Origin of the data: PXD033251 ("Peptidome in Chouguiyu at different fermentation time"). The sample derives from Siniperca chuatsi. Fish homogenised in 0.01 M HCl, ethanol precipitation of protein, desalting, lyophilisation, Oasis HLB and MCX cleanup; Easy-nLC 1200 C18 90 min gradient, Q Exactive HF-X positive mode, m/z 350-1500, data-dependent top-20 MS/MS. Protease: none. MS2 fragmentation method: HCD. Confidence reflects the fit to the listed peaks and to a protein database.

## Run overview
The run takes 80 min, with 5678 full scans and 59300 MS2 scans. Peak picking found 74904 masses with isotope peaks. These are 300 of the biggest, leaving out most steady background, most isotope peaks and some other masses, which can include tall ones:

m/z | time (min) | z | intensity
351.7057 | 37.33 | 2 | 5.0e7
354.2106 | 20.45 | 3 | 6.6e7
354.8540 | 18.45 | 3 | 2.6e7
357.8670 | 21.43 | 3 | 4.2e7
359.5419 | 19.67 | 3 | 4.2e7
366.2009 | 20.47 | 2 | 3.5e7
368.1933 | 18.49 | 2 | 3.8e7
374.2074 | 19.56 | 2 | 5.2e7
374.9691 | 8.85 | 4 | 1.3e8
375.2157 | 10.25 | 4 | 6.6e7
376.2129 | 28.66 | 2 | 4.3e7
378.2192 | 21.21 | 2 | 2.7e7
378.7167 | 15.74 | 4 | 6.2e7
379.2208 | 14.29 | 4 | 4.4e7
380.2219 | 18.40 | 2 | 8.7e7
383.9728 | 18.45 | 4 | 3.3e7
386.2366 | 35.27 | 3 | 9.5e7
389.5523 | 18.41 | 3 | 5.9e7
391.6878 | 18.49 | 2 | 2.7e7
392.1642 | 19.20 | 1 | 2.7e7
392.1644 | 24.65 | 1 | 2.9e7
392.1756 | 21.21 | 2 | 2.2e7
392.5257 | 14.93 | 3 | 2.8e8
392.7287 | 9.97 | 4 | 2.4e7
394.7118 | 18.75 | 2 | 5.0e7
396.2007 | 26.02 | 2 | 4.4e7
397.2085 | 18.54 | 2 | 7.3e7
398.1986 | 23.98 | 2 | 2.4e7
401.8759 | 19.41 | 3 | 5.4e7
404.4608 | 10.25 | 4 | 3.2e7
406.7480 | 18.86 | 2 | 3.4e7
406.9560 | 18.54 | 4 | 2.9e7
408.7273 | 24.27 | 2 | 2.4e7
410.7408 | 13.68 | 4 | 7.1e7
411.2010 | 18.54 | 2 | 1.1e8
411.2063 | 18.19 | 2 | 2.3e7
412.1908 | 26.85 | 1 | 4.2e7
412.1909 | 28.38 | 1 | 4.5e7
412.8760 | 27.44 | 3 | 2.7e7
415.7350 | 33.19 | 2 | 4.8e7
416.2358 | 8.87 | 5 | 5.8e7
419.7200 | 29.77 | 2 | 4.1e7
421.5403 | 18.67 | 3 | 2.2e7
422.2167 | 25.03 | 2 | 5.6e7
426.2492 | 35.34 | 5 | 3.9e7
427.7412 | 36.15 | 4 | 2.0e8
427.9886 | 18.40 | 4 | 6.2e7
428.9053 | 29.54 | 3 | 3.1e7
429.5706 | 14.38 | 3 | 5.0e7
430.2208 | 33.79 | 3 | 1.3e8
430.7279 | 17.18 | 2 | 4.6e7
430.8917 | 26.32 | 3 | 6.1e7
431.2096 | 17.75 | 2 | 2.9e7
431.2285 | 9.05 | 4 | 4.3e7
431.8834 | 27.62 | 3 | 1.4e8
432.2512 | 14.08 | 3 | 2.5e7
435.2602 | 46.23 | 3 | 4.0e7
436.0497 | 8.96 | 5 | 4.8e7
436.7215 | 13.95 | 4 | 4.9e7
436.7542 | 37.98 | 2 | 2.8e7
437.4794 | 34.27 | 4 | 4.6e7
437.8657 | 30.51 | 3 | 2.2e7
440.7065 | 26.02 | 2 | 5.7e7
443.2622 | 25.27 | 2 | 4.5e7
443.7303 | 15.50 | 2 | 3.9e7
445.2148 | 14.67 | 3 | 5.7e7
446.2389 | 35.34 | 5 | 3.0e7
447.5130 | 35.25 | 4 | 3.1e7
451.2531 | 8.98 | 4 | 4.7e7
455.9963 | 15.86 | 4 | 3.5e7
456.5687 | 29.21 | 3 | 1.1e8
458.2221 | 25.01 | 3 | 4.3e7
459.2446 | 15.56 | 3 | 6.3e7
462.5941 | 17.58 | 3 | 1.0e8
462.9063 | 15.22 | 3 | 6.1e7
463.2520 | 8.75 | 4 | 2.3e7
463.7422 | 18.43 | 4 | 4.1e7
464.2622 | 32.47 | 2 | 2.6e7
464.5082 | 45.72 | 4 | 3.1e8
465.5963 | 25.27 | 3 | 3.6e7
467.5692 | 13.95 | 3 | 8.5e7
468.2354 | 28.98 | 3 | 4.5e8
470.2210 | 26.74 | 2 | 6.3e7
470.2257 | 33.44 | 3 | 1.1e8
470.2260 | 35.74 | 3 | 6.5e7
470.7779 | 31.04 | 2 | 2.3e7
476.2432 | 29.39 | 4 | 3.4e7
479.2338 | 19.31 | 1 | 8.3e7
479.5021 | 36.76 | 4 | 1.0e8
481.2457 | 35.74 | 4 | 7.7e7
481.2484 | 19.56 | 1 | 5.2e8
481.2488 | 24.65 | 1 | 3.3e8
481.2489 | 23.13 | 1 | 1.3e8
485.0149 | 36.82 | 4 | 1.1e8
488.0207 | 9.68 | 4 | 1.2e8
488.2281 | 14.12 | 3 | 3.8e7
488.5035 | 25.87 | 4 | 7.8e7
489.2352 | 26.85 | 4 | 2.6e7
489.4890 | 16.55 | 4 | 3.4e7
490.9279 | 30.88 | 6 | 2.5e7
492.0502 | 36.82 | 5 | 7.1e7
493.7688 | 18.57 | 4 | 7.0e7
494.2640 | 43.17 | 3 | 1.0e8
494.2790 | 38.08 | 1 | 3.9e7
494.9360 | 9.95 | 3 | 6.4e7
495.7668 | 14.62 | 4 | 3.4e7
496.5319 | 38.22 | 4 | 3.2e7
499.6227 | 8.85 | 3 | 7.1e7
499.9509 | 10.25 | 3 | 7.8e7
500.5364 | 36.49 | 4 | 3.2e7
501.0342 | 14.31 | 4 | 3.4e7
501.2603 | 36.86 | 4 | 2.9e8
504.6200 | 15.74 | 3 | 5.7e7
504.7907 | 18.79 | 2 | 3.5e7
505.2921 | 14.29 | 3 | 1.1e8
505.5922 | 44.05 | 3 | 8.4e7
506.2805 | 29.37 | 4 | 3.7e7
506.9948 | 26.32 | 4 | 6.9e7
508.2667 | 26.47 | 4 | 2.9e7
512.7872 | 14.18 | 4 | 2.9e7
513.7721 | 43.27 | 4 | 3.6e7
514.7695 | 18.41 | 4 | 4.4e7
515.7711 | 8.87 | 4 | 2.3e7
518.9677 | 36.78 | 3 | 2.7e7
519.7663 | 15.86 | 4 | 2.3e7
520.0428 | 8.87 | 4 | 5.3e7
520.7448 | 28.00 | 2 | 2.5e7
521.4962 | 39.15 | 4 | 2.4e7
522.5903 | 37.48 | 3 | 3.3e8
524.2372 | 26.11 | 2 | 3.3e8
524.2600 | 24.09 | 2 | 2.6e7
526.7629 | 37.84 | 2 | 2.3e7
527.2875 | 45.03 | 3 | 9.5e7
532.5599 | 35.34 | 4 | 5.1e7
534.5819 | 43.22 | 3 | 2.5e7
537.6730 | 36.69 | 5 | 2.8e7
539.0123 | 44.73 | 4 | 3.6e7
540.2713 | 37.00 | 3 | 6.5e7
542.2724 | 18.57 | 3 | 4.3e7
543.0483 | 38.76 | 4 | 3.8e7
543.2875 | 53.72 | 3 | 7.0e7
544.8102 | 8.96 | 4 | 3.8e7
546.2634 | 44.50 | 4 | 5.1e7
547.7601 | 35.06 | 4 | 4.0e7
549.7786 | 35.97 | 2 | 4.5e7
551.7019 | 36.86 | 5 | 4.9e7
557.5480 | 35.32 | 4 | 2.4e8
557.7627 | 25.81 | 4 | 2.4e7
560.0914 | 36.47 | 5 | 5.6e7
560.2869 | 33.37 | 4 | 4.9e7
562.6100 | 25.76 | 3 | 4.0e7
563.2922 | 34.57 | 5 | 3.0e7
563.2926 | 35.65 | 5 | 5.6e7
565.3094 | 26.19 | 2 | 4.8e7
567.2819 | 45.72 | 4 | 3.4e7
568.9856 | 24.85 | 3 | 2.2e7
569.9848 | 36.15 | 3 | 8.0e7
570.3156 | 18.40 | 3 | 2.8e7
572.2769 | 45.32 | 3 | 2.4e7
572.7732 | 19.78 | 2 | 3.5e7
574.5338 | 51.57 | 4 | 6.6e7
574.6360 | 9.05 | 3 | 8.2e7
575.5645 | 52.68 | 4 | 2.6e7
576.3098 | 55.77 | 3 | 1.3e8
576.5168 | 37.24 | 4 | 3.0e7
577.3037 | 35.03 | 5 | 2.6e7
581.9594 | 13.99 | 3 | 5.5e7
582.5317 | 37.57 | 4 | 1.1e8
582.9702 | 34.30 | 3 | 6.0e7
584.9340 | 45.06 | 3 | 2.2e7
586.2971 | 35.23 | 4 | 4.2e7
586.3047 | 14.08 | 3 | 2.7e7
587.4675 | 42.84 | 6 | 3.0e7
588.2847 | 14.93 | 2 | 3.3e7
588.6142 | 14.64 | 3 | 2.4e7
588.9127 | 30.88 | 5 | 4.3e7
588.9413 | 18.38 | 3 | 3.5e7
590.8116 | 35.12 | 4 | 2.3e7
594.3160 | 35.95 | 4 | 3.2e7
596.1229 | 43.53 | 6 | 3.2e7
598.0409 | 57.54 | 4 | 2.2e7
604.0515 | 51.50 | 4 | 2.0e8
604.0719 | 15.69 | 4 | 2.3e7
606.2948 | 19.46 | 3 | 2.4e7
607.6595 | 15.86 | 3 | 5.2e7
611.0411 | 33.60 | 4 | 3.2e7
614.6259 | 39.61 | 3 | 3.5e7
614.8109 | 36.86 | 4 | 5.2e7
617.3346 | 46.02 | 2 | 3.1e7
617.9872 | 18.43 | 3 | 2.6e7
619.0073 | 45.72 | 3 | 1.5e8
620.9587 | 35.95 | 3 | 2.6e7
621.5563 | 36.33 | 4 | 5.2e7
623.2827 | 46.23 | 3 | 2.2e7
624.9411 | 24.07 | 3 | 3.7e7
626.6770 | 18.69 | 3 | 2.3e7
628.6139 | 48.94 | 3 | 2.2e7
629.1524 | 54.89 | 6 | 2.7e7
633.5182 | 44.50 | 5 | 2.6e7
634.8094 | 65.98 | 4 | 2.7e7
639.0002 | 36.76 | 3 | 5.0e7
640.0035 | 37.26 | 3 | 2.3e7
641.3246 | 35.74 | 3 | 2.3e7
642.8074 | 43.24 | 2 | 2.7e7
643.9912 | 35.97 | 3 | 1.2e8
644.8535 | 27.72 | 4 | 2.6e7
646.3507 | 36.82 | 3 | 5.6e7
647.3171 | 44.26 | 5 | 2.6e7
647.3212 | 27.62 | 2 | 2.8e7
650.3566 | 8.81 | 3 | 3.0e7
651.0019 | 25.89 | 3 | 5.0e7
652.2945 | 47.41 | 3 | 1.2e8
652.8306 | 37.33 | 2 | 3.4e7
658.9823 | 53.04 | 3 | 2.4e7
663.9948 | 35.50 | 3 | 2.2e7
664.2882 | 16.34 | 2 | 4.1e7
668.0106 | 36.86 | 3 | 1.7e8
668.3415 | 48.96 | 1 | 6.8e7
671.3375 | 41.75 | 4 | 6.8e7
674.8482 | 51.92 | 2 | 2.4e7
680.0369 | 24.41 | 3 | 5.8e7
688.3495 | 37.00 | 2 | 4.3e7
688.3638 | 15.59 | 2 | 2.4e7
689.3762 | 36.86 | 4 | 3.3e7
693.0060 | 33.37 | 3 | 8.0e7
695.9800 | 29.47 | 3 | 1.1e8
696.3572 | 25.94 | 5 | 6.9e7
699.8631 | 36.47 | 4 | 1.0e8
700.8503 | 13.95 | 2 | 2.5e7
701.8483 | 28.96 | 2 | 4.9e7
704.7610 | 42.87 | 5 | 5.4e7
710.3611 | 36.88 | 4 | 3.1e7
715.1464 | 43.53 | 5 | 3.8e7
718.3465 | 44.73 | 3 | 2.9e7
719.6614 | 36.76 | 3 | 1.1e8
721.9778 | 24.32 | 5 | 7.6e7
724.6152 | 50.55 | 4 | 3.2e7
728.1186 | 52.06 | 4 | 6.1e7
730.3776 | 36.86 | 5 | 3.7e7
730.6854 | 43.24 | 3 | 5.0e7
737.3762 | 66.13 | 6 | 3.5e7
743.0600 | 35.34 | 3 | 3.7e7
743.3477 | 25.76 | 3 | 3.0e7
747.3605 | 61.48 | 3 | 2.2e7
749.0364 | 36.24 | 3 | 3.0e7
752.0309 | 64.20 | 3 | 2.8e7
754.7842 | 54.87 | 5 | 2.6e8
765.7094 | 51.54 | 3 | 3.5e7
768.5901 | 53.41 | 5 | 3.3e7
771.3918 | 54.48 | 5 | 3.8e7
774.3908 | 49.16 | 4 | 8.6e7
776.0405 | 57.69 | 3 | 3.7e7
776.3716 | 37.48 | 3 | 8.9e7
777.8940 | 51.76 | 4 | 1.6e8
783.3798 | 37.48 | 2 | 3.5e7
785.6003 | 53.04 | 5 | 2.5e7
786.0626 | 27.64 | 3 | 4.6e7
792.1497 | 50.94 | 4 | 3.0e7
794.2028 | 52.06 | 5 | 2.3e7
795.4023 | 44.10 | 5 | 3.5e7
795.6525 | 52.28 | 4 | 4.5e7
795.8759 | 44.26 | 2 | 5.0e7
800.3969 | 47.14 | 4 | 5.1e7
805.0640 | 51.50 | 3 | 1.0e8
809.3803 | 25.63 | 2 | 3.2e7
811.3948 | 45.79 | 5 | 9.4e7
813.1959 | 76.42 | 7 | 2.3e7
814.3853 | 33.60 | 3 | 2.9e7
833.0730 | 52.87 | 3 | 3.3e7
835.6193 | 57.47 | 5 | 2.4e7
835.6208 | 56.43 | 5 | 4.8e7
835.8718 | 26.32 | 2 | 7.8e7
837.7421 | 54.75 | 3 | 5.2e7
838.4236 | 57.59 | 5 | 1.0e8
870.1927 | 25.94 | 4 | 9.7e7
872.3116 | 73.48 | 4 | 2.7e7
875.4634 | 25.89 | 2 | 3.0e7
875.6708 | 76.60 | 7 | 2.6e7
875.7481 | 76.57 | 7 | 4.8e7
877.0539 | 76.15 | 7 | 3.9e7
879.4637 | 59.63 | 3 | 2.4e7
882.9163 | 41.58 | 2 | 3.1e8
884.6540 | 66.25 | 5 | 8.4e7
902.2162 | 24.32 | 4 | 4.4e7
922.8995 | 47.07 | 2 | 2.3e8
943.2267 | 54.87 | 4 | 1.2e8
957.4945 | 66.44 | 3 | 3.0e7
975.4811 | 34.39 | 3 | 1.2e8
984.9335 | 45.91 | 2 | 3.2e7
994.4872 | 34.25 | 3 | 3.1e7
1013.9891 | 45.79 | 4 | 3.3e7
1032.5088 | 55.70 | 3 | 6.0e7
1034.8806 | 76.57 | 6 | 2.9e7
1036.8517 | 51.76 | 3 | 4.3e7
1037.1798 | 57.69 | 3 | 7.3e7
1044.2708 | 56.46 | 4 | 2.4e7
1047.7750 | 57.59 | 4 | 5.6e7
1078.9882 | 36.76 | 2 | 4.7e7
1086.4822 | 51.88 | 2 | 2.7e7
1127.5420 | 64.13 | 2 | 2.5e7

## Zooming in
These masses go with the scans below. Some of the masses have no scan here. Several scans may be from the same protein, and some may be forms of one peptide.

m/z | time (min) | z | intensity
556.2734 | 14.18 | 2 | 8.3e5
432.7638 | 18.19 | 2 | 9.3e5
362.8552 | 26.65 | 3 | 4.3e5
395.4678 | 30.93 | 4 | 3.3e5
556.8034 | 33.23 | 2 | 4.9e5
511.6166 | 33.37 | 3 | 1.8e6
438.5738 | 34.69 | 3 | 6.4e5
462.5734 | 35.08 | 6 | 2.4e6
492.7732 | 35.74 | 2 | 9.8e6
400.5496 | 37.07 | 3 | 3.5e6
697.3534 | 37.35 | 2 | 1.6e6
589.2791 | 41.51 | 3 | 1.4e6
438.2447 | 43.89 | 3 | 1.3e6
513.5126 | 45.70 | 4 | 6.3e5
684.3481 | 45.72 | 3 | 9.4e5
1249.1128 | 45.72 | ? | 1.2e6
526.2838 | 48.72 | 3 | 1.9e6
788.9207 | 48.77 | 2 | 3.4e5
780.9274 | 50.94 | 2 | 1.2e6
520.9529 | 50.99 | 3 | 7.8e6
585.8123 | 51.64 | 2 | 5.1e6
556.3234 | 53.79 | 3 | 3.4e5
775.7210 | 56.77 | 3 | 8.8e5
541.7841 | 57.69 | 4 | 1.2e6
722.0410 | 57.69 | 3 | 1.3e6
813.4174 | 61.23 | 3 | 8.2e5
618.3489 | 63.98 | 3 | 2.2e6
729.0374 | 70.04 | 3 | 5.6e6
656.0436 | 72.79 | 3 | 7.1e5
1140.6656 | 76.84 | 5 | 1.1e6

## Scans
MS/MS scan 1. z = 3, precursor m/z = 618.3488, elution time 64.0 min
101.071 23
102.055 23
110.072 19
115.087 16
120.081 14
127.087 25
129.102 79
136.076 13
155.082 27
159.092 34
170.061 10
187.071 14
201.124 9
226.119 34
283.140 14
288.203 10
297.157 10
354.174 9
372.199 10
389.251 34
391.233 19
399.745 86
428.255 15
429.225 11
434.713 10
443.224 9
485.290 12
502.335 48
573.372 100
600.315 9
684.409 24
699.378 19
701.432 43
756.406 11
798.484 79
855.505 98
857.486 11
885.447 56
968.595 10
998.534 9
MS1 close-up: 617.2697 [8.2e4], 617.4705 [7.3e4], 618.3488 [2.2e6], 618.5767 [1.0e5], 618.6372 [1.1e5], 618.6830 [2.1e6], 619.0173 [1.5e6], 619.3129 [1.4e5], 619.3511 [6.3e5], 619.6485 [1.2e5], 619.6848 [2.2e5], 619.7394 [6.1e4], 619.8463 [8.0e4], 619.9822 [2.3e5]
Candidates:
* WGKIDVGEIGPQALTRL, probability 99%
Ion assignments:
y2	288.20
y3	389.25
y4	502.34
y5	573.37
y6	701.43
y7	798.48
y7(2+)	399.75
y8	855.51
y8(2+)	428.26
y9	968.60
b3	372.20
b4	485.29
b5	600.32
b6	699.38
b7	756.41
b8	885.45
b8(2+)	443.22
b9	998.53
y6-17	684.41
y7-17(2+)	391.23
b8-17(2+)	434.71
int(GP-28)	127.09
int(GP)	155.08
int(GE)	187.07
int(PQ)	226.12
int(GPQ)	283.14
int(PQA)	297.16
immonium Q	101.07
immonium E	102.06
immonium W	159.09

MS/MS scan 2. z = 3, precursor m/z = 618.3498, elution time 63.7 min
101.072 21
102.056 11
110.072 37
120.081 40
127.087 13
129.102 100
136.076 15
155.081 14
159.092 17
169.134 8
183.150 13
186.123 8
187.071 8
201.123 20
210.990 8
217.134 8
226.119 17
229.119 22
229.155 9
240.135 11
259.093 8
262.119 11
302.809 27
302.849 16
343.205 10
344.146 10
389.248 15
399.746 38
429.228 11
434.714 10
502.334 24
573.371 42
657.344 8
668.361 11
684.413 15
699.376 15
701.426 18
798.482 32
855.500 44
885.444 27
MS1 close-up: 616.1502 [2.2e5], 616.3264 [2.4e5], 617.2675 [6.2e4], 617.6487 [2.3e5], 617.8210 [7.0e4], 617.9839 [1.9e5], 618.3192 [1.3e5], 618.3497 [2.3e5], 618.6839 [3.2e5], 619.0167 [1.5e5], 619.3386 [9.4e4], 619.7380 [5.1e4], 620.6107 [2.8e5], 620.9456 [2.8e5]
The same precursor as scan 1 and at about the same time. Recurring here: scan 1's b8, y3, y4, y5, y6, y7, y7(2+) and y8.
Candidates:
* WGKIDVGEIGPQALTRL, probability 99%
Ion assignments:
y3	389.25
y4	502.33
y5	573.37
y6	701.43
y7	798.48
y7(2+)	399.75
y8	855.50
b6	699.38
b8	885.44
y3-18(2+)	186.12
y6-17	684.41
b8-17(2+)	434.71
immonium Q	101.07
immonium E	102.06
immonium W	159.09

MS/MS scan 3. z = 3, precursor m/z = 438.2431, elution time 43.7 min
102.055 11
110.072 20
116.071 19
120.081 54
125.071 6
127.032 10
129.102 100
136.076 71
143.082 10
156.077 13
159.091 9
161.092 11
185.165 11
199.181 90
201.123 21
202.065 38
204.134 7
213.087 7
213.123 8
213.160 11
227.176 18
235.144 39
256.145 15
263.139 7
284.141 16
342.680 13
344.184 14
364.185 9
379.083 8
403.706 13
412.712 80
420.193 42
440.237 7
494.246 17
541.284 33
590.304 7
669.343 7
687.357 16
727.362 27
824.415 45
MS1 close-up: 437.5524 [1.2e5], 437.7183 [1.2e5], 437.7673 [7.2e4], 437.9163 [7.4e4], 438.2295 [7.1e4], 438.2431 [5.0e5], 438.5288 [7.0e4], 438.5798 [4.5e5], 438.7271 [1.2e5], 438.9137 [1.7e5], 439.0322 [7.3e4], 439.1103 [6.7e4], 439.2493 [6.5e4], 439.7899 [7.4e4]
Candidates:
* LIVYPWTQRH, probability 99%
Ion assignments:
y1	156.08
y3	440.24
y4	541.28
y5	727.36
y5(2+)	364.19
y6	824.42
y6(2+)	412.71
y7(2+)	494.25
b2	227.18
y6-18(2+)	403.71
a2	199.18
int(IV-28)	185.17
int(IV)	213.16
int(VY-28)	235.14
int(PW-28)	256.15
int(VY)	263.14
int(PW)	284.14
int(PWTQR)	669.34
immonium H	110.07
immonium Y	136.08
immonium W	159.09

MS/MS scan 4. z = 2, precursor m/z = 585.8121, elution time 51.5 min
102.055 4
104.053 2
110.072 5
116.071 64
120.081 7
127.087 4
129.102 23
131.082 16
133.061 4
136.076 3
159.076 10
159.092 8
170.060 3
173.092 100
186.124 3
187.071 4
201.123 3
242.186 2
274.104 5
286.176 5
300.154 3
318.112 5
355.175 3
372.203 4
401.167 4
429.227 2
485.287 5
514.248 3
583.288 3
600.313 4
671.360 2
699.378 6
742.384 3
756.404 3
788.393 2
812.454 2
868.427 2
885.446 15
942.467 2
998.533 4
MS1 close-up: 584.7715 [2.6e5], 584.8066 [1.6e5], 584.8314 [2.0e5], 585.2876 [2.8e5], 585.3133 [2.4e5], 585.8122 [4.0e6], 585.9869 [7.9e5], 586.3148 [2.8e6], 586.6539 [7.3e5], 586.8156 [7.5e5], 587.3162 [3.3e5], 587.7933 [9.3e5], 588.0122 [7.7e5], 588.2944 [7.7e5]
Compared with scan 1, the neutral mass is about 682.41 Da lighter. Shared peaks include that scan's b3, b4, b5, b6, b7, b8 and b9. Moved by the same mass: that scan's y7 to 116.07 (y1 here), y8 to 173.09 (y2 here), y9 to 286.18 (y3 here).
Candidates:
* WGKIDVGEIGP, probability 99%
Ion assignments:
y1	116.07
y2	173.09
y3	286.18
b3	372.20
b4	485.29
b5	600.31
b6	699.38
b7	756.40
b8	885.45
b9	998.53
b3-17	355.18
b5-17	583.29
b8-17	868.43
int(GE-28)	159.08
int(GK)	186.12
int(GE)	187.07
int(KI)	242.19
int(GEI)	300.15
int(DVGE)	401.17
immonium E	102.06
immonium W	159.09

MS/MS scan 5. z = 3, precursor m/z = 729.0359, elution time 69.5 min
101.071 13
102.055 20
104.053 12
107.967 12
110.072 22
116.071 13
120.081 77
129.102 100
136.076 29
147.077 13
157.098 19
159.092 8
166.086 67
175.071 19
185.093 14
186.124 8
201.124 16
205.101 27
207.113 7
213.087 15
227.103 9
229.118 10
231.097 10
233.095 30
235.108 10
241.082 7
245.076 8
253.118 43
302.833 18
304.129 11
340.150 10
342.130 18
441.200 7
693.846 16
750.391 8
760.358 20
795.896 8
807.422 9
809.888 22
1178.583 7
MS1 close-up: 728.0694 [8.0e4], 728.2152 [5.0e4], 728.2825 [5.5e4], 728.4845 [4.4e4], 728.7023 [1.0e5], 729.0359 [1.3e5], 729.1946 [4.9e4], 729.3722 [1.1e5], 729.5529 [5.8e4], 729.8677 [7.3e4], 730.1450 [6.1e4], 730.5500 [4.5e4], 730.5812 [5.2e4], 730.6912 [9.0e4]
Candidates: not identified

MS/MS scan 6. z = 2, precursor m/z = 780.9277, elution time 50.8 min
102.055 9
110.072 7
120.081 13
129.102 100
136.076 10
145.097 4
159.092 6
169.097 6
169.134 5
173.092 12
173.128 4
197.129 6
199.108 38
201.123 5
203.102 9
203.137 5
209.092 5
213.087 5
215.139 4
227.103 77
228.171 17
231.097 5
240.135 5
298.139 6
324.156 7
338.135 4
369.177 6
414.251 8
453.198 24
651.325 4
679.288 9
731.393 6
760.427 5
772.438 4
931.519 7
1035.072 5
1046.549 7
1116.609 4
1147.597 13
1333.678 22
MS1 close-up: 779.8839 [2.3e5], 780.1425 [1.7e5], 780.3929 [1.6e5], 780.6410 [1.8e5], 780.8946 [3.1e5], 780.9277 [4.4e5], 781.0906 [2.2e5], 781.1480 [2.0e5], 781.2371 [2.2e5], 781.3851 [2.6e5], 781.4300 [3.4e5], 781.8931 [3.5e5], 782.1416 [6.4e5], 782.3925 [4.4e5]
Candidates:
* VKWTDAERSAITAL, probability 90%
Ion assignments:
y2	203.14
y9	931.52
y10	1046.55
y11	1147.60
y12	1333.68
y13(2+)	731.39
b2	228.17
b3	414.25
immonium E	102.06
immonium W	159.09

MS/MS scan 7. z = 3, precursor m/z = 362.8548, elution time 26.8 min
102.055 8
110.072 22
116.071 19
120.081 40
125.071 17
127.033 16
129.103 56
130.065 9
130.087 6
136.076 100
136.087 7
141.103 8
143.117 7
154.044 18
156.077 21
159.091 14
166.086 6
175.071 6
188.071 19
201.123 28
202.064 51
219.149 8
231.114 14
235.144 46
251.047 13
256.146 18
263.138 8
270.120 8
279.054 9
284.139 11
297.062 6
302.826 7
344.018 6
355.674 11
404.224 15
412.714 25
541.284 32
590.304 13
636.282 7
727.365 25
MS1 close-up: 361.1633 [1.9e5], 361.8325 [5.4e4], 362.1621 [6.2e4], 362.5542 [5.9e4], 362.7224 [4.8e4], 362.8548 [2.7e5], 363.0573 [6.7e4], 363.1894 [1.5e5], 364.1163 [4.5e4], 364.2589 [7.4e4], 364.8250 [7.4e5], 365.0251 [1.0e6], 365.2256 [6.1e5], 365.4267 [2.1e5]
Relative to scan 3, the neutral mass is about 226.16 Da lighter. The peaks in common include scan 3's y1, y4, y5 and y6(2+).
Candidates:
* VYPWTQRH, probability 85%
Ion assignments:
y1	156.08
y4	541.28
y5	727.37
y6(2+)	412.71
b2	263.14
y5-17(2+)	355.67
a2	235.14
immonium H	110.07
immonium Y	136.08
immonium W	159.09

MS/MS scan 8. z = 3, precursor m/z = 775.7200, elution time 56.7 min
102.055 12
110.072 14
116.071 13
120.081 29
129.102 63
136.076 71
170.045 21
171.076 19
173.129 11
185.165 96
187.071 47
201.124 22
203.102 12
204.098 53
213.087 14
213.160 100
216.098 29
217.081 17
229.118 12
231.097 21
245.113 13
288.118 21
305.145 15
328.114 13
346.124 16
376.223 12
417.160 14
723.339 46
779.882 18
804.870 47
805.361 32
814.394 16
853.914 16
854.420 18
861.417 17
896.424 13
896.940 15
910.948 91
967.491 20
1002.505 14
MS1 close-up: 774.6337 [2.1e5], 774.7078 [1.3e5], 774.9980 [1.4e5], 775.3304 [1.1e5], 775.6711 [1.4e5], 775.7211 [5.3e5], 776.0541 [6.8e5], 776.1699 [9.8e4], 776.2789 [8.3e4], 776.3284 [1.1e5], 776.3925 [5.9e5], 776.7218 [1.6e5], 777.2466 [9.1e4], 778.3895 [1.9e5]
Candidates:
* IVYPWTQRHFSSFGNISTNA, probability 90%
Ion assignments:
y2	204.10
y3	305.15
b2	213.16
b3	376.22
b15(2+)	910.95
b16(2+)	967.49
y2-17	187.07
y3-17	288.12
a2	185.17
int(IS-28)	173.13
int(IS)	201.12
int(TN)	216.10
immonium H	110.07
immonium F	120.08
immonium Y	136.08

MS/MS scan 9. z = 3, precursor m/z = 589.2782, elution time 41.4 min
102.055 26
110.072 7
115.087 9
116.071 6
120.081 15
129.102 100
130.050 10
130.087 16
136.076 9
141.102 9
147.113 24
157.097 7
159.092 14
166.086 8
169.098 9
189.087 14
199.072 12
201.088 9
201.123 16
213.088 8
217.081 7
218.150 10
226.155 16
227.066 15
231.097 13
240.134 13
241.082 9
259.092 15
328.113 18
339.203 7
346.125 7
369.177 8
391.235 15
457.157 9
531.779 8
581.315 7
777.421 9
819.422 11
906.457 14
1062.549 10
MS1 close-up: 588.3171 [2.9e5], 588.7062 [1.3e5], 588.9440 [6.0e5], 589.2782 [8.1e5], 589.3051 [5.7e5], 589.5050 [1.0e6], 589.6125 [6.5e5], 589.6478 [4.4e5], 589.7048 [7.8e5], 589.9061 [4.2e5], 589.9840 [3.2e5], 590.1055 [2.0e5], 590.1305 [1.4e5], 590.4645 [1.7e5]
Candidates: unassigned

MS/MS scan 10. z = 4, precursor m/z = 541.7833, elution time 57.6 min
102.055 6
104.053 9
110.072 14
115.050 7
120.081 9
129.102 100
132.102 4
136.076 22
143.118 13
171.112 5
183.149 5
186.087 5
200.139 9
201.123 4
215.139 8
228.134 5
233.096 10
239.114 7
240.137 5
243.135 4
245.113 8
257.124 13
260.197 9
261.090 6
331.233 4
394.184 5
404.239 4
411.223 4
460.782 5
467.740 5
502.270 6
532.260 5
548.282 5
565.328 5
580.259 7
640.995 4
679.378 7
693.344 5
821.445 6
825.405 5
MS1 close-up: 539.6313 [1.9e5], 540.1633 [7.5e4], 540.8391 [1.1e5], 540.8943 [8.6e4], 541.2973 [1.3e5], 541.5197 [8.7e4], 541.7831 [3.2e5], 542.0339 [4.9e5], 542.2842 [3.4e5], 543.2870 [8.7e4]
Candidates:
* GGLENAVKNMDDIKNAYAKL, probability 90%
Ion assignments:
y1	132.10
y2	260.20
y3	331.23
y6	679.38
y7(2+)	404.24
y8(2+)	460.78
b2	115.05
b3	228.13
a3	200.14
immonium E	102.06
immonium M	104.05
immonium Y	136.08

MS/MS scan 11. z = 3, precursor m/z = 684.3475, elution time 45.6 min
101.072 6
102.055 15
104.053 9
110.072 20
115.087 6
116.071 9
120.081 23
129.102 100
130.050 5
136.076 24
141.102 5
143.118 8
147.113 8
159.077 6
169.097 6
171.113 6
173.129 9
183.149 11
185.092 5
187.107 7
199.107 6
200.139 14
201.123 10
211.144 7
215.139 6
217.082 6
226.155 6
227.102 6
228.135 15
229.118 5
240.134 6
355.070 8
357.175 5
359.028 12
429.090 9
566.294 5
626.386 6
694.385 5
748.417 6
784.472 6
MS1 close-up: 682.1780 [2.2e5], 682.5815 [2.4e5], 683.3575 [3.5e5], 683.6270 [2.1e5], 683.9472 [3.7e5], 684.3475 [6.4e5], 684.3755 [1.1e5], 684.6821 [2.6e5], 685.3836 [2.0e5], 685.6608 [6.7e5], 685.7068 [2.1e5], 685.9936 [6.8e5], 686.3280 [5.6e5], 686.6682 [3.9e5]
Compared with scan 10, the neutral mass is about 113.08 Da lighter. Shared peaks include that scan's b3. Shifted by that mass: that scan's y2 to 147.11 (y1 here), y6 to 566.29 (y5 here).
Candidates:
* GGLENAVKNMDDIKNAYAK, probability 90%
Ion assignments:
y1	147.11
y5	566.29
y6	694.39
b3	228.14
b4	357.18
y1-18	129.10
y2-17	201.12
a3	200.14
immonium E	102.06
immonium M	104.05
immonium Y	136.08

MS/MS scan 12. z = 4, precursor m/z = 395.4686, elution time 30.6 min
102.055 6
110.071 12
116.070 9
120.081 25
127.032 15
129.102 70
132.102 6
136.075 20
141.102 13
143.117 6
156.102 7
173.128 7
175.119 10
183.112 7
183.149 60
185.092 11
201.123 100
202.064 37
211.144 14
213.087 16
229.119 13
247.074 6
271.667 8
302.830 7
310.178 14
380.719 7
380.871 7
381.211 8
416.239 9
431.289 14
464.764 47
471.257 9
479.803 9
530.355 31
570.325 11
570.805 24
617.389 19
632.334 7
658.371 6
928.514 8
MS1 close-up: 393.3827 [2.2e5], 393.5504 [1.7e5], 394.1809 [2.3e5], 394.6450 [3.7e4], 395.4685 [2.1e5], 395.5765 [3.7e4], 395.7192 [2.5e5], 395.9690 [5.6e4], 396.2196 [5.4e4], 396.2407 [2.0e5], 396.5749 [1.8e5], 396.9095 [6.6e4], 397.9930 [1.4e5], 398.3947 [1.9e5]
Candidates: no reliable match

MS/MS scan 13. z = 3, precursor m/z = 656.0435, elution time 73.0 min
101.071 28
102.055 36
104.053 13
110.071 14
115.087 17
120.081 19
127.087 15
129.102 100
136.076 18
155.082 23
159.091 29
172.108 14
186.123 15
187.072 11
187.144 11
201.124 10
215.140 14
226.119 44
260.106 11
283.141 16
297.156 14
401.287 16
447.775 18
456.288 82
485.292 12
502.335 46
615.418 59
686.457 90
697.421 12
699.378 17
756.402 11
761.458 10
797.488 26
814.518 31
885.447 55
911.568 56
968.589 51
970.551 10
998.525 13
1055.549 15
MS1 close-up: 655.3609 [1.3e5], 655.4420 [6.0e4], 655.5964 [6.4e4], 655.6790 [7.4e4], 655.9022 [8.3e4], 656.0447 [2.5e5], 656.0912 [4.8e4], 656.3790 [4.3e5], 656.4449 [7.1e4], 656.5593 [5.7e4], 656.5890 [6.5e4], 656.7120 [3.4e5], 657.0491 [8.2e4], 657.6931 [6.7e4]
Against scan 2, the neutral mass is about 113.08 Da heavier. The peaks in common include that scan's b6 and b8. Moved by the same mass: scan 2's y3 to 502.34 (y4 here), y4 to 615.42 (y5 here), y5 to 686.46 (y6 here), y6 to 814.52 (y7 here), y7 to 911.57 (y8 here).
Candidates:
* WGKIDVGEIGPQALTRLL, probability 99%
Ion assignments:
y3	401.29
y4	502.34
y5	615.42
y6	686.46
y7	814.52
y8	911.57
y8(2+)	456.29
y9	968.59
b4	485.29
b6	699.38
b7	756.40
b8	885.45
b9	998.53
b10	1055.55
y7-17	797.49
y8-17(2+)	447.78
int(GP-28)	127.09
int(GP)	155.08
int(GK)	186.12
int(GE)	187.07
int(LT-28)	187.14
int(LT)	215.14
int(PQ)	226.12
int(GPQ)	283.14
int(PQA)	297.16
immonium Q	101.07
immonium E	102.06
immonium W	159.09

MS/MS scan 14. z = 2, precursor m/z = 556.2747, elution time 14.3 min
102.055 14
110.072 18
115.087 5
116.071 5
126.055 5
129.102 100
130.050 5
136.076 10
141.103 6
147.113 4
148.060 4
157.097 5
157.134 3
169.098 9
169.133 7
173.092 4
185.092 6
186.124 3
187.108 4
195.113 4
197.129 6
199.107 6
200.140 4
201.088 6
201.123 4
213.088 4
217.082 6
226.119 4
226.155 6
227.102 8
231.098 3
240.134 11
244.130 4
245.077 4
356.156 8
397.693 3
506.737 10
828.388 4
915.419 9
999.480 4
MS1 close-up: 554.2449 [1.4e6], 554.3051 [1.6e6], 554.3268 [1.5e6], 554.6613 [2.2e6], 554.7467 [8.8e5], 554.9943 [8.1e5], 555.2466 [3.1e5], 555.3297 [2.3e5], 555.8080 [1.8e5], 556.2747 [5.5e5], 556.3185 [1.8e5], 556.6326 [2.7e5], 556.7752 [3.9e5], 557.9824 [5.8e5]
Candidates:
* VPSGASTGVHEA, probability 90%
Ion assignments:
y3	356.16
y9	828.39
y10	915.42
y11(2+)	506.74
b2	197.13
y2-18	201.09
a2	169.13
immonium E	102.06
immonium H	110.07

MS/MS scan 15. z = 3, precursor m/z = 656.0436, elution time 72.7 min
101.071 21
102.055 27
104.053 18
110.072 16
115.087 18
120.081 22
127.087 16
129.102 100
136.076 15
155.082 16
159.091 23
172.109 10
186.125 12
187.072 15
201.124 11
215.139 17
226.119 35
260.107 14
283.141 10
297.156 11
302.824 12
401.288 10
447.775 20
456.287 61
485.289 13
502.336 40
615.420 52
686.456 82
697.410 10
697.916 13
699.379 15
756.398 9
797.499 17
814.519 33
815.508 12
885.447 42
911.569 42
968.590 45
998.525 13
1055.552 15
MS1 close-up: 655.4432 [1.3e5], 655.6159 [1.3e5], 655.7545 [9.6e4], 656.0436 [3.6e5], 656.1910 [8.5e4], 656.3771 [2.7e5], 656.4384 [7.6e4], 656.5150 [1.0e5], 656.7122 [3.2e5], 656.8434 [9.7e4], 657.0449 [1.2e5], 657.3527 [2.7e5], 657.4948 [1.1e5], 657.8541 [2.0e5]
The same precursor as scan 13 and at about the same time. Shared peaks include scan 13's y3, y4, y5, y6, y7, y8, y8(2+) and y9.
Candidates:
* WGKIDVGEIGPQALTRLL, probability 99%
Ion assignments:
y3	401.29
y4	502.34
y5	615.42
y6	686.46
y7	814.52
y8	911.57
y8(2+)	456.29
y9	968.59
b4	485.29
b6	699.38
b7	756.40
b8	885.45
b9	998.53
b10	1055.55
y8-17(2+)	447.78
int(GP-28)	127.09
int(GP)	155.08
int(GK)	186.13
int(GE)	187.07
int(LT)	215.14
int(PQ)	226.12
int(GPQ)	283.14
int(PQA)	297.16
immonium Q	101.07
immonium E	102.06
immonium W	159.09

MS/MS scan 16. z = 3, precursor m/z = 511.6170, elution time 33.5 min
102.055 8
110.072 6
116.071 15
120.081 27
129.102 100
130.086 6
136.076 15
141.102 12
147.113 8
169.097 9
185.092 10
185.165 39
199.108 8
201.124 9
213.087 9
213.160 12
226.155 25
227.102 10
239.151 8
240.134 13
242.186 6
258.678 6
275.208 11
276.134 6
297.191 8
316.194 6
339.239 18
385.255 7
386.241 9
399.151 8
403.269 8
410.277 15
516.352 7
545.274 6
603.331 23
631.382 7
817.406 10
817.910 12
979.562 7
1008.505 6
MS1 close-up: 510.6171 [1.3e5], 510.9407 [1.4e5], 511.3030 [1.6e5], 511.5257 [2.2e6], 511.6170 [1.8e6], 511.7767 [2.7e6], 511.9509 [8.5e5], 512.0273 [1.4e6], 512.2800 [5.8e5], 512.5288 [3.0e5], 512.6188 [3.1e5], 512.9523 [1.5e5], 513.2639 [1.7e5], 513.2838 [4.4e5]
Candidates:
* VIDGVTYPGNIKEK, probability 80%
Ion assignments:
y1	147.11
y5	631.38
y5(2+)	316.19
y11(2+)	603.33
b2	213.16
y1-18	129.10
y1-17	130.09
y3-18	386.24
a2	185.17
immonium E	102.06
immonium Y	136.08

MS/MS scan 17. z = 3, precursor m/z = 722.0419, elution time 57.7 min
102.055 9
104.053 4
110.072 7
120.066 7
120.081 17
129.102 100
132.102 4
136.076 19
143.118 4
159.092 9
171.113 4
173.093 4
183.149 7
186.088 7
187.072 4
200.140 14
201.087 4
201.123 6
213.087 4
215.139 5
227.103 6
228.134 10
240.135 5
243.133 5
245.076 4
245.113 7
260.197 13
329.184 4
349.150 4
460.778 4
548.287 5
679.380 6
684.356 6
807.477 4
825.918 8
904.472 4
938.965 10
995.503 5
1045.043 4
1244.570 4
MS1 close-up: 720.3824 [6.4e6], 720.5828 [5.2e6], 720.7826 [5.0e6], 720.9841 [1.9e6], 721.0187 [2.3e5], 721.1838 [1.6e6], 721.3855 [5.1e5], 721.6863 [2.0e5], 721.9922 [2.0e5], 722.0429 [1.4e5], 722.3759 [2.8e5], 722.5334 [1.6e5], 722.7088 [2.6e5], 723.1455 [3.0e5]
Same neutral mass as scan 10, at another charge and at about the same time. The peaks in common include scan 10's b3, y1, y2, y6 and y8(2+).
Candidates:
* GGLENAVKNMDDIKNAYAKL, probability 90%
Ion assignments:
y1	132.10
y2	260.20
y6	679.38
y7	807.48
y8(2+)	460.78
y16(2+)	904.47
b3	228.13
b12	1244.57
y19-18(2+)	1045.04
a3	200.14
int(NAY)	349.15
immonium E	102.06
immonium M	104.05
immonium Y	136.08

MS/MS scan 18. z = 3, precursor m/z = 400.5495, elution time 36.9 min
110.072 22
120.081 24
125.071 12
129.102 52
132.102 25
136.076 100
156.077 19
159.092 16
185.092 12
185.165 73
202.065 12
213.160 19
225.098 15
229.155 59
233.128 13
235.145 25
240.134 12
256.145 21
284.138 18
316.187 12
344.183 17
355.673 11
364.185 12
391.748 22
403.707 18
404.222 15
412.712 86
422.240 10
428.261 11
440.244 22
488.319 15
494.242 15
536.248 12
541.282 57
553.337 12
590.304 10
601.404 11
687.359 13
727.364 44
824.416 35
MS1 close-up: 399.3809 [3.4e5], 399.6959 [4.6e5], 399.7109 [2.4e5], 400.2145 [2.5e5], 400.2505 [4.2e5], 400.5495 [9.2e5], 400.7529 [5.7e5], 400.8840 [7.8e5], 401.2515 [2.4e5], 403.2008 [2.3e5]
Relative to scan 3, this peptide measures about 113.08 Da lighter. The peaks in common include that scan's y1, y4, y5, y5(2+), y6, y6(2+) and y7(2+).
Candidates:
* IVYPWTQRH, probability 98%
Ion assignments:
y1	156.08
y4	541.28
y5	727.36
y5(2+)	364.19
y6	824.42
y6(2+)	412.71
y7(2+)	494.24
b2	213.16
y5-17(2+)	355.67
y6-18(2+)	403.71
a2	185.17
int(PW-28)	256.15
int(PW)	284.14
immonium H	110.07
immonium Y	136.08
immonium W	159.09

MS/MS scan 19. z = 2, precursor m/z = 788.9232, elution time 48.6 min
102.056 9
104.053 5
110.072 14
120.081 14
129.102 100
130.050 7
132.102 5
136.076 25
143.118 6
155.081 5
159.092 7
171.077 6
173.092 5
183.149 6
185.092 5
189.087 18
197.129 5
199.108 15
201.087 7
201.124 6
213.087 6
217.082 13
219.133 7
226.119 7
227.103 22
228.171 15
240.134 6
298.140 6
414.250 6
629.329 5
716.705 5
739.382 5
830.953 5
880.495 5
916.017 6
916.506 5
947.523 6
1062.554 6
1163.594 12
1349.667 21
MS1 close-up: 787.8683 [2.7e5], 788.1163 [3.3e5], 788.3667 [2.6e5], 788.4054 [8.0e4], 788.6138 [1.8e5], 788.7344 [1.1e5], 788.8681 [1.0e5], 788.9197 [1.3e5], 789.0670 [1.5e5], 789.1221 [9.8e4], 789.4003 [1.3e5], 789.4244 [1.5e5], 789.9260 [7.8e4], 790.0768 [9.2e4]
Candidates:
* VKWTDAERSAITSL, probability 99%
Ion assignments:
y1	132.10
y2	219.13
y9	947.52
y10	1062.55
y11	1163.59
y12	1349.67
y13(2+)	739.38
b2	228.17
b3	414.25
b11(2+)	629.33
y2-18	201.12
immonium E	102.06
immonium W	159.09

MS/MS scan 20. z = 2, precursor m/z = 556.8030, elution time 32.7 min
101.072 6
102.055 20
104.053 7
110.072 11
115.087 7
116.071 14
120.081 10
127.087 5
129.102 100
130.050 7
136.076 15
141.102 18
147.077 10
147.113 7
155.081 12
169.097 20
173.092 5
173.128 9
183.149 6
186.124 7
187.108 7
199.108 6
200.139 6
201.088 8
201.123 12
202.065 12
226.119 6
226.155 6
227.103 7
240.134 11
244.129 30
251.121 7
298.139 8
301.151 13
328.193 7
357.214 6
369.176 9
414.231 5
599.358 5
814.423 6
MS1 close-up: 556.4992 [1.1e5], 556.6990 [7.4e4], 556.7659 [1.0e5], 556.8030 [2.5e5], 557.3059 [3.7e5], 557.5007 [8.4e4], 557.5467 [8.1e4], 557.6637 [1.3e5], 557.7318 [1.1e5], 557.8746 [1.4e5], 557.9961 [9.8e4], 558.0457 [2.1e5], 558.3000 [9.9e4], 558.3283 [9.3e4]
Candidates:
* GKIDVGEIGPQ, probability 99%
Ion assignments:
y1	147.08
y2	244.13
y3	301.15
b2	186.12
b4	414.23
y1-17	130.05
y2-18	226.12
y2-17	227.10
b2-17	169.10
int(KID)	357.21
immonium Q	101.07
immonium E	102.06

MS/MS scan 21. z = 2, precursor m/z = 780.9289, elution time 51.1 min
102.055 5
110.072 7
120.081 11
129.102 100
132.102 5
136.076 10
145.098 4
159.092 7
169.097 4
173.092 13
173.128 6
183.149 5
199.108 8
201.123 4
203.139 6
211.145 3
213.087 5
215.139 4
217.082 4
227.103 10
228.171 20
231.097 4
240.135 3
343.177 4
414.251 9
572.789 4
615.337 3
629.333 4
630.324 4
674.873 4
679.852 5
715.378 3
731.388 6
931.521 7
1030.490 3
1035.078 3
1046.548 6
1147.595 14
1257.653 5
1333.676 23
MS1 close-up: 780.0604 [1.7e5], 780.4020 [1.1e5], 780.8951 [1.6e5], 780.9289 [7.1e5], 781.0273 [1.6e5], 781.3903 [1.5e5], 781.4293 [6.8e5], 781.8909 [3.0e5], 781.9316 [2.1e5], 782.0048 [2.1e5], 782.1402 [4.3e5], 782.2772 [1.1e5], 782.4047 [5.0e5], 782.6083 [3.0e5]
Same precursor as scan 6 and at about the same time. Shared peaks include scan 6's b2, b3, y2, y9, y10, y11, y12 and y13(2+).
Candidates:
* VKWTDAERSAITAL, probability 90%
Ion assignments:
y1	132.10
y2	203.14
y9	931.52
y10	1046.55
y11	1147.60
y12	1333.68
y13(2+)	731.39
b2	228.17
b3	414.25
b5	630.32
b10(2+)	572.79
b11	1257.65
b11(2+)	629.33
b12(2+)	679.85
b13(2+)	715.38
b2-17	211.15
immonium E	102.06
immonium W	159.09

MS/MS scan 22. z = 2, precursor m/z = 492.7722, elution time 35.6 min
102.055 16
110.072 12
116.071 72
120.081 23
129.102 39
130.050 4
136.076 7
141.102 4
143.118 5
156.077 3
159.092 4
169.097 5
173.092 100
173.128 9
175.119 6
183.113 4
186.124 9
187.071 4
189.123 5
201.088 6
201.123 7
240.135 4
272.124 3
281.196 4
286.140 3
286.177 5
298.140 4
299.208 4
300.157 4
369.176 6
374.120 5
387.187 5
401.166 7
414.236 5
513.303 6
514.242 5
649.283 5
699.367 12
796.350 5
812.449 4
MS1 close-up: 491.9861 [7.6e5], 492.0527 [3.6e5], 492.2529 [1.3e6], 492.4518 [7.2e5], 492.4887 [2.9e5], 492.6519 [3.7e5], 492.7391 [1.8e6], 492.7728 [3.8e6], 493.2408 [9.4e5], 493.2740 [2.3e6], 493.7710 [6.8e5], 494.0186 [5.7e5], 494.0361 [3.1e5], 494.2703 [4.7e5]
Relative to scan 20, this peptide measures about 128.06 Da lighter. Recurring here: scan 20's b2 and b4. Shifted by that mass: that scan's y2 to 116.07 (y1 here), y3 to 173.09 (y2 here).
Candidates:
* GKIDVGEIGP, probability 98%
Ion assignments:
y1	116.07
y2	173.09
y3	286.18
b2	186.12
b3	299.21
b4	414.24
b5	513.30
b7	699.37
b8	812.45
b2-17	169.10
b3-18	281.20
int(GE)	187.07
int(DVG)	272.12
int(VGE)	286.14
int(GEI)	300.16
int(DVGE)	401.17
immonium E	102.06

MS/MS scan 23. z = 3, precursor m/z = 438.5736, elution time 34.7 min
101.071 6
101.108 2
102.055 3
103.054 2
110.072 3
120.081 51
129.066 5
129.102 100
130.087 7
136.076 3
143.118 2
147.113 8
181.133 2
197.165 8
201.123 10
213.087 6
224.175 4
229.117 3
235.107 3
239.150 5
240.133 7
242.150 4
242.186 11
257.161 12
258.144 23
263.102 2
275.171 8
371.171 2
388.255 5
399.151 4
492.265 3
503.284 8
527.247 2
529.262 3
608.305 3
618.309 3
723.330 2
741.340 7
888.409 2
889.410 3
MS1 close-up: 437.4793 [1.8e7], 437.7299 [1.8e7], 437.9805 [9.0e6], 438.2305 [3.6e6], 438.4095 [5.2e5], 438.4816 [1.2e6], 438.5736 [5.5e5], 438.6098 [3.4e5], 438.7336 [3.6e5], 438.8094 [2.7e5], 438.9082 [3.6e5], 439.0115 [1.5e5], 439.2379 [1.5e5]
Candidates:
* TVGETNPLNIQK, probability 90%
Ion assignments:
y1	147.11
y2	275.17
y3	388.26
b2	201.12
b3	258.14
y1-18	129.10
y1-17	130.09
y2-18	257.16
b3-18	240.13
immonium Q	101.07
immonium K	101.11
immonium E	102.06

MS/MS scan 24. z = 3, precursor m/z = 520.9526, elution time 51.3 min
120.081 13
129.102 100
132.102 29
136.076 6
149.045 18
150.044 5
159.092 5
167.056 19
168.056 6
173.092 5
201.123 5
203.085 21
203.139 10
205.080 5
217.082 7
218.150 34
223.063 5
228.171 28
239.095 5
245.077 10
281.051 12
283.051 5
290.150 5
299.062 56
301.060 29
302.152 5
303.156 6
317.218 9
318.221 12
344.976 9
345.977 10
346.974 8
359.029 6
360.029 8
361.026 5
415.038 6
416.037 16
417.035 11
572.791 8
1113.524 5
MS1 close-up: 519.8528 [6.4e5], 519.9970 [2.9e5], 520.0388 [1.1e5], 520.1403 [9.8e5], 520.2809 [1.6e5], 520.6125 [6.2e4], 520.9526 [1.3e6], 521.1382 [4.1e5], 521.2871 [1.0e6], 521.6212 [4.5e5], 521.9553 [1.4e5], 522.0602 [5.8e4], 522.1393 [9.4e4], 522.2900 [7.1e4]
Same neutral mass as scan 21, at another charge and at about the same time. Shared peaks include scan 21's b2, b10(2+), y1 and y2.
Candidates:
* VKWTDAERSAITAL, probability 90%
Ion assignments:
y1	132.10
y2	203.14
b2	228.17
b10(2+)	572.79
immonium W	159.09

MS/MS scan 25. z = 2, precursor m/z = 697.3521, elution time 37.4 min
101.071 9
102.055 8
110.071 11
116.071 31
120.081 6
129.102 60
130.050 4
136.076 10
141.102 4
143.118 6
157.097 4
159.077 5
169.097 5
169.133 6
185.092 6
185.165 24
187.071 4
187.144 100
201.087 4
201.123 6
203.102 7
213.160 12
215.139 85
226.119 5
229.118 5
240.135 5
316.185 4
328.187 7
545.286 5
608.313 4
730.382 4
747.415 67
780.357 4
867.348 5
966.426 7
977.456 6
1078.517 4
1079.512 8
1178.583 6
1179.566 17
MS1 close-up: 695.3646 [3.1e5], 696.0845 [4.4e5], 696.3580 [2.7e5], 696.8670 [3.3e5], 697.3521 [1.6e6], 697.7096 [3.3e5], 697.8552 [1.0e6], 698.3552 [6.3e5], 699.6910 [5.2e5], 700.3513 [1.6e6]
Candidates: unknown

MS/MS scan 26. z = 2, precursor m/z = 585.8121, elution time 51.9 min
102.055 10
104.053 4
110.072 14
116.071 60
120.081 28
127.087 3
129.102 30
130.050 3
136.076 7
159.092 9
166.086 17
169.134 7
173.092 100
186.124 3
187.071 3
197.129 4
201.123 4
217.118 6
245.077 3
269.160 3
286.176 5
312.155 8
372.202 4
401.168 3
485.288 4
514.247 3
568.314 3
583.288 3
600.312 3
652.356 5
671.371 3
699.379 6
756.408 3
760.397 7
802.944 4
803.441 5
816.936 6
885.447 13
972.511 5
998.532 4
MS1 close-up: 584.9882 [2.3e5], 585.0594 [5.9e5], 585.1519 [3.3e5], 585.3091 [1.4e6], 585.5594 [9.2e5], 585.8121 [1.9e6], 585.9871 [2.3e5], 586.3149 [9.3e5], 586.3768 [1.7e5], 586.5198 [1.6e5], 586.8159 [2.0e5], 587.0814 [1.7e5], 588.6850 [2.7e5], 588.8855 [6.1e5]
Same precursor as scan 4 and at about the same time. Recurring here: scan 4's b5, b6, b7, b8, b9, y1, y2 and y3.
Candidates:
* WGKIDVGEIGP, probability 99%
Ion assignments:
y1	116.07
y2	173.09
y3	286.18
b3	372.20
b4	485.29
b5	600.31
b6	699.38
b7	756.41
b8	885.45
b9	998.53
b5-17	583.29
int(GK)	186.12
int(GE)	187.07
int(DVGE)	401.17
immonium E	102.06
immonium W	159.09

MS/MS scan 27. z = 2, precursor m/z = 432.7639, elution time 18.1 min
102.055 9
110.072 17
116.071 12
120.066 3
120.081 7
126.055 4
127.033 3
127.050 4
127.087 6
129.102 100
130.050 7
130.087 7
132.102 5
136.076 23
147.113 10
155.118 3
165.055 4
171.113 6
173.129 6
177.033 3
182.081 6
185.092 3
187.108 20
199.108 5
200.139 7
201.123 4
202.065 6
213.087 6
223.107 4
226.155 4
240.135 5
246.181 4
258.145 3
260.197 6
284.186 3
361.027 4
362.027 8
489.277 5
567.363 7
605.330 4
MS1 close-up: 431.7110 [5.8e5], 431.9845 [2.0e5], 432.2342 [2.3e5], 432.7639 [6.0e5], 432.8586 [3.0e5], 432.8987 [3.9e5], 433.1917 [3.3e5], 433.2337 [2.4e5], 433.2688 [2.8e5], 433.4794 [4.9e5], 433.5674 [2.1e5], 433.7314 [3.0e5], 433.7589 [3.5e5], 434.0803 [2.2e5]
Candidates:
* KEIYAKL, probability 40%
* ETKVFLK, probability 20%
Ion assignments for the leading candidate:
y1	132.10
y2	260.20
b2	258.15
b5	605.33
b2-18	240.14
immonium E	102.06
immonium Y	136.08

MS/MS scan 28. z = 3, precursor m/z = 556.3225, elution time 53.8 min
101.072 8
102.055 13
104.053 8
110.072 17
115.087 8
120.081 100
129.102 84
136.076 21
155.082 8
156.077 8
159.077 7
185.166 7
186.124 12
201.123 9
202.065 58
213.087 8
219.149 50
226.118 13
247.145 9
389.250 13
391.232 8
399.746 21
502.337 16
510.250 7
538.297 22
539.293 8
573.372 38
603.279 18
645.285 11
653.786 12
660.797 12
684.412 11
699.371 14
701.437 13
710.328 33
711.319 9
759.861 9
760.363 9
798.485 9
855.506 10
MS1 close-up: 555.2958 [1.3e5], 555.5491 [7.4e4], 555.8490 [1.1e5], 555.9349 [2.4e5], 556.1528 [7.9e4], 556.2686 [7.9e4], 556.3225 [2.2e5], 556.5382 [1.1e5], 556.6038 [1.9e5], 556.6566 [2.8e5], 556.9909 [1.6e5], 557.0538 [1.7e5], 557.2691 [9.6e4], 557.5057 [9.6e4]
Against scan 1, the neutral mass is about 186.08 Da lighter. The peaks in common include scan 1's y3, y4, y5, y6, y7, y7(2+) and y8. Moved by the same mass: that scan's b3 to 186.12 (b2 here), b8 to 699.37 (b7 here).
Candidates:
* GKIDVGEIGPQALTRL, probability 99%
Ion assignments:
y3	389.25
y4	502.34
y5	573.37
y6	701.44
y7	798.49
y7(2+)	399.75
y8	855.51
b2	186.12
b7	699.37
y6-17	684.41
y7-17(2+)	391.23
immonium Q	101.07
immonium E	102.06

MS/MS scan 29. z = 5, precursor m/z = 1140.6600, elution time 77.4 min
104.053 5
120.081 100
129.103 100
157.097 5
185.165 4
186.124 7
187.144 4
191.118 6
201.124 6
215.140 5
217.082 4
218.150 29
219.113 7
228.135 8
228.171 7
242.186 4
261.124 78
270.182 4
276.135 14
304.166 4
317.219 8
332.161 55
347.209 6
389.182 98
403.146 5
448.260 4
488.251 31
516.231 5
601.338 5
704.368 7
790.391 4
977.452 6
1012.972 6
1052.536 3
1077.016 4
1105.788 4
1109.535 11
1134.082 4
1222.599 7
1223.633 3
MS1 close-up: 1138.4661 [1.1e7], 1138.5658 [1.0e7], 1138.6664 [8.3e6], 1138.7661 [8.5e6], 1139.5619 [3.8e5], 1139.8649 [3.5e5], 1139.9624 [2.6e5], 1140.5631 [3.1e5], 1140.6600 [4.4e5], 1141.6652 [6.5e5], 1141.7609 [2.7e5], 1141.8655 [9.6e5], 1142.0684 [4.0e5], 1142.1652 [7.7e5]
Candidates: unidentified

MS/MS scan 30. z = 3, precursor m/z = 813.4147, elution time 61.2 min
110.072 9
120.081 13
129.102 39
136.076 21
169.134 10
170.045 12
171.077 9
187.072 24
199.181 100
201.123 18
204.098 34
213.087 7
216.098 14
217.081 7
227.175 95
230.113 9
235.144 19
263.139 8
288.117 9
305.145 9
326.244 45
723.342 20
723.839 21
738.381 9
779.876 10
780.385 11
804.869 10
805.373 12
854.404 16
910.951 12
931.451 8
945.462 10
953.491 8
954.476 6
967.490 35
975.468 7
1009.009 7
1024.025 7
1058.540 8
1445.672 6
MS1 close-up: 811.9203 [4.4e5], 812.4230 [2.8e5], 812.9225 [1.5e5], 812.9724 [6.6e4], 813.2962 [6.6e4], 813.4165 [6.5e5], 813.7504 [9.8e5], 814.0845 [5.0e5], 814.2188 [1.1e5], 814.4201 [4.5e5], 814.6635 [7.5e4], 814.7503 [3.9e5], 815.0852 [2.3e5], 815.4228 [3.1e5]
Against scan 8, the neutral mass is about 113.08 Da heavier. Shared peaks include that scan's y2 and y3. Moved by the same mass, divided by the ion's charge: scan 8's b2 to 326.24 (b3 here), b15(2+) to 967.49 (b16(2+) here), b16(2+) to 1024.03 (b17(2+) here).
Candidates:
* LIVYPWTQRHFSSFGNISTNA, probability 90%
Ion assignments:
y2	204.10
y3	305.15
y17(2+)	975.47
b2	227.18
b3	326.24
b16(2+)	967.49
b17(2+)	1024.03
y2-17	187.07
y3-17	288.12
b18-18(2+)	1058.54
a2	199.18
int(IS)	201.12
int(TN)	216.10
int(TQ)	230.11
int(VY-28)	235.14
int(VY)	263.14
immonium H	110.07
immonium F	120.08
immonium Y	136.08

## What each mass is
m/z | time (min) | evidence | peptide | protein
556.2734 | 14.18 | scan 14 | VPSGASTGVHEA | ENO1 of Saccharomyces cerevisiae, a contaminant
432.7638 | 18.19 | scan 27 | KEIYAKL (only a guess) | -
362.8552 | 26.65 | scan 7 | VYPWTQRH | Hemoglobin beta-A chain (Q2KKV2) (or a close relative)
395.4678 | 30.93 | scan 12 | no label | -
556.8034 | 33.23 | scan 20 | GKIDVGEIGPQ | Hemoglobin beta-A chain (Q2KKV2) (or a close relative)
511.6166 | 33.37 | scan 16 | VIDGVTYPGNIKEK (uncertain) | ITIH4 of Bos taurus, a contaminant, if the peptide is right
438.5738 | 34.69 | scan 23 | TVGETNPLNIQK | ITIH4 of Bos taurus, a contaminant
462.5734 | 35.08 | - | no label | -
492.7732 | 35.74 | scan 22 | GKIDVGEIGP | Hemoglobin beta-A chain (Q2KKV2) (or a close relative)
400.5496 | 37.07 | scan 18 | IVYPWTQRH | Hemoglobin beta-A chain (Q2KKV2) (or a close relative)
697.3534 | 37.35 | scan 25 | no label | -
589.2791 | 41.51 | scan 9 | no label | -
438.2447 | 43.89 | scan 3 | LIVYPWTQRH | Hemoglobin beta-A chain (Q2KKV2) (or a close relative)
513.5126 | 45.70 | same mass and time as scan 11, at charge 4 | GGLENAVKNMDDIKNAYAK | Hemoglobin beta-A chain (Q2KKV2) (or a close relative)
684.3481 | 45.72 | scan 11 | GGLENAVKNMDDIKNAYAK | Hemoglobin beta-A chain (Q2KKV2) (or a close relative)
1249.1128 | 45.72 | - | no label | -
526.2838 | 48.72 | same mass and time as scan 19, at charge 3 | VKWTDAERSAITSL | a variant or close relative of Hemoglobin beta-A chain (Q2KKV2)
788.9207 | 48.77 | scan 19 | VKWTDAERSAITSL | a variant or close relative of Hemoglobin beta-A chain (Q2KKV2)
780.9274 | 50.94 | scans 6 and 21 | VKWTDAERSAITAL | Hemoglobin beta-A chain (Q2KKV2) (or a close relative)
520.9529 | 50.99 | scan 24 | VKWTDAERSAITAL | Hemoglobin beta-A chain (Q2KKV2) (or a close relative)
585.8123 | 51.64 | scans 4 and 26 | WGKIDVGEIGP | Hemoglobin beta-A chain (Q2KKV2) (or a close relative)
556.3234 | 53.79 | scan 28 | GKIDVGEIGPQALTRL | Hemoglobin beta-A chain (Q2KKV2) (or a close relative)
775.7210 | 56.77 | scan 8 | IVYPWTQRHFSSFGNISTNA | Hemoglobin beta-A chain (Q2KKV2) (or a close relative)
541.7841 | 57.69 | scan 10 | GGLENAVKNMDDIKNAYAKL | Hemoglobin beta-A chain (Q2KKV2) (or a close relative)
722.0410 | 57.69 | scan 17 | GGLENAVKNMDDIKNAYAKL | Hemoglobin beta-A chain (Q2KKV2) (or a close relative)
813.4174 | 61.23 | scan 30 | LIVYPWTQRHFSSFGNISTNA | Hemoglobin beta-A chain (Q2KKV2) (or a close relative)
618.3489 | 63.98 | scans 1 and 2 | WGKIDVGEIGPQALTRL | Hemoglobin beta-A chain (Q2KKV2) (or a close relative)
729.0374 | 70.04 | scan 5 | no label | -
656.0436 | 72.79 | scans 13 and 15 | WGKIDVGEIGPQALTRLL | Hemoglobin beta-A chain (Q2KKV2) (or a close relative)
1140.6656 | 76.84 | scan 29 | no label | -

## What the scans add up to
- Scans 1, 2, 3, 4, 6, 7, 8, 10, 11, 13, 15, 17, 18, 19, 20, 21, 22, 24, 26, 28 and 30: 15 peptides of Hemoglobin beta-A chain (Q2KKV2, Siniperca chuatsi) or of its close relatives.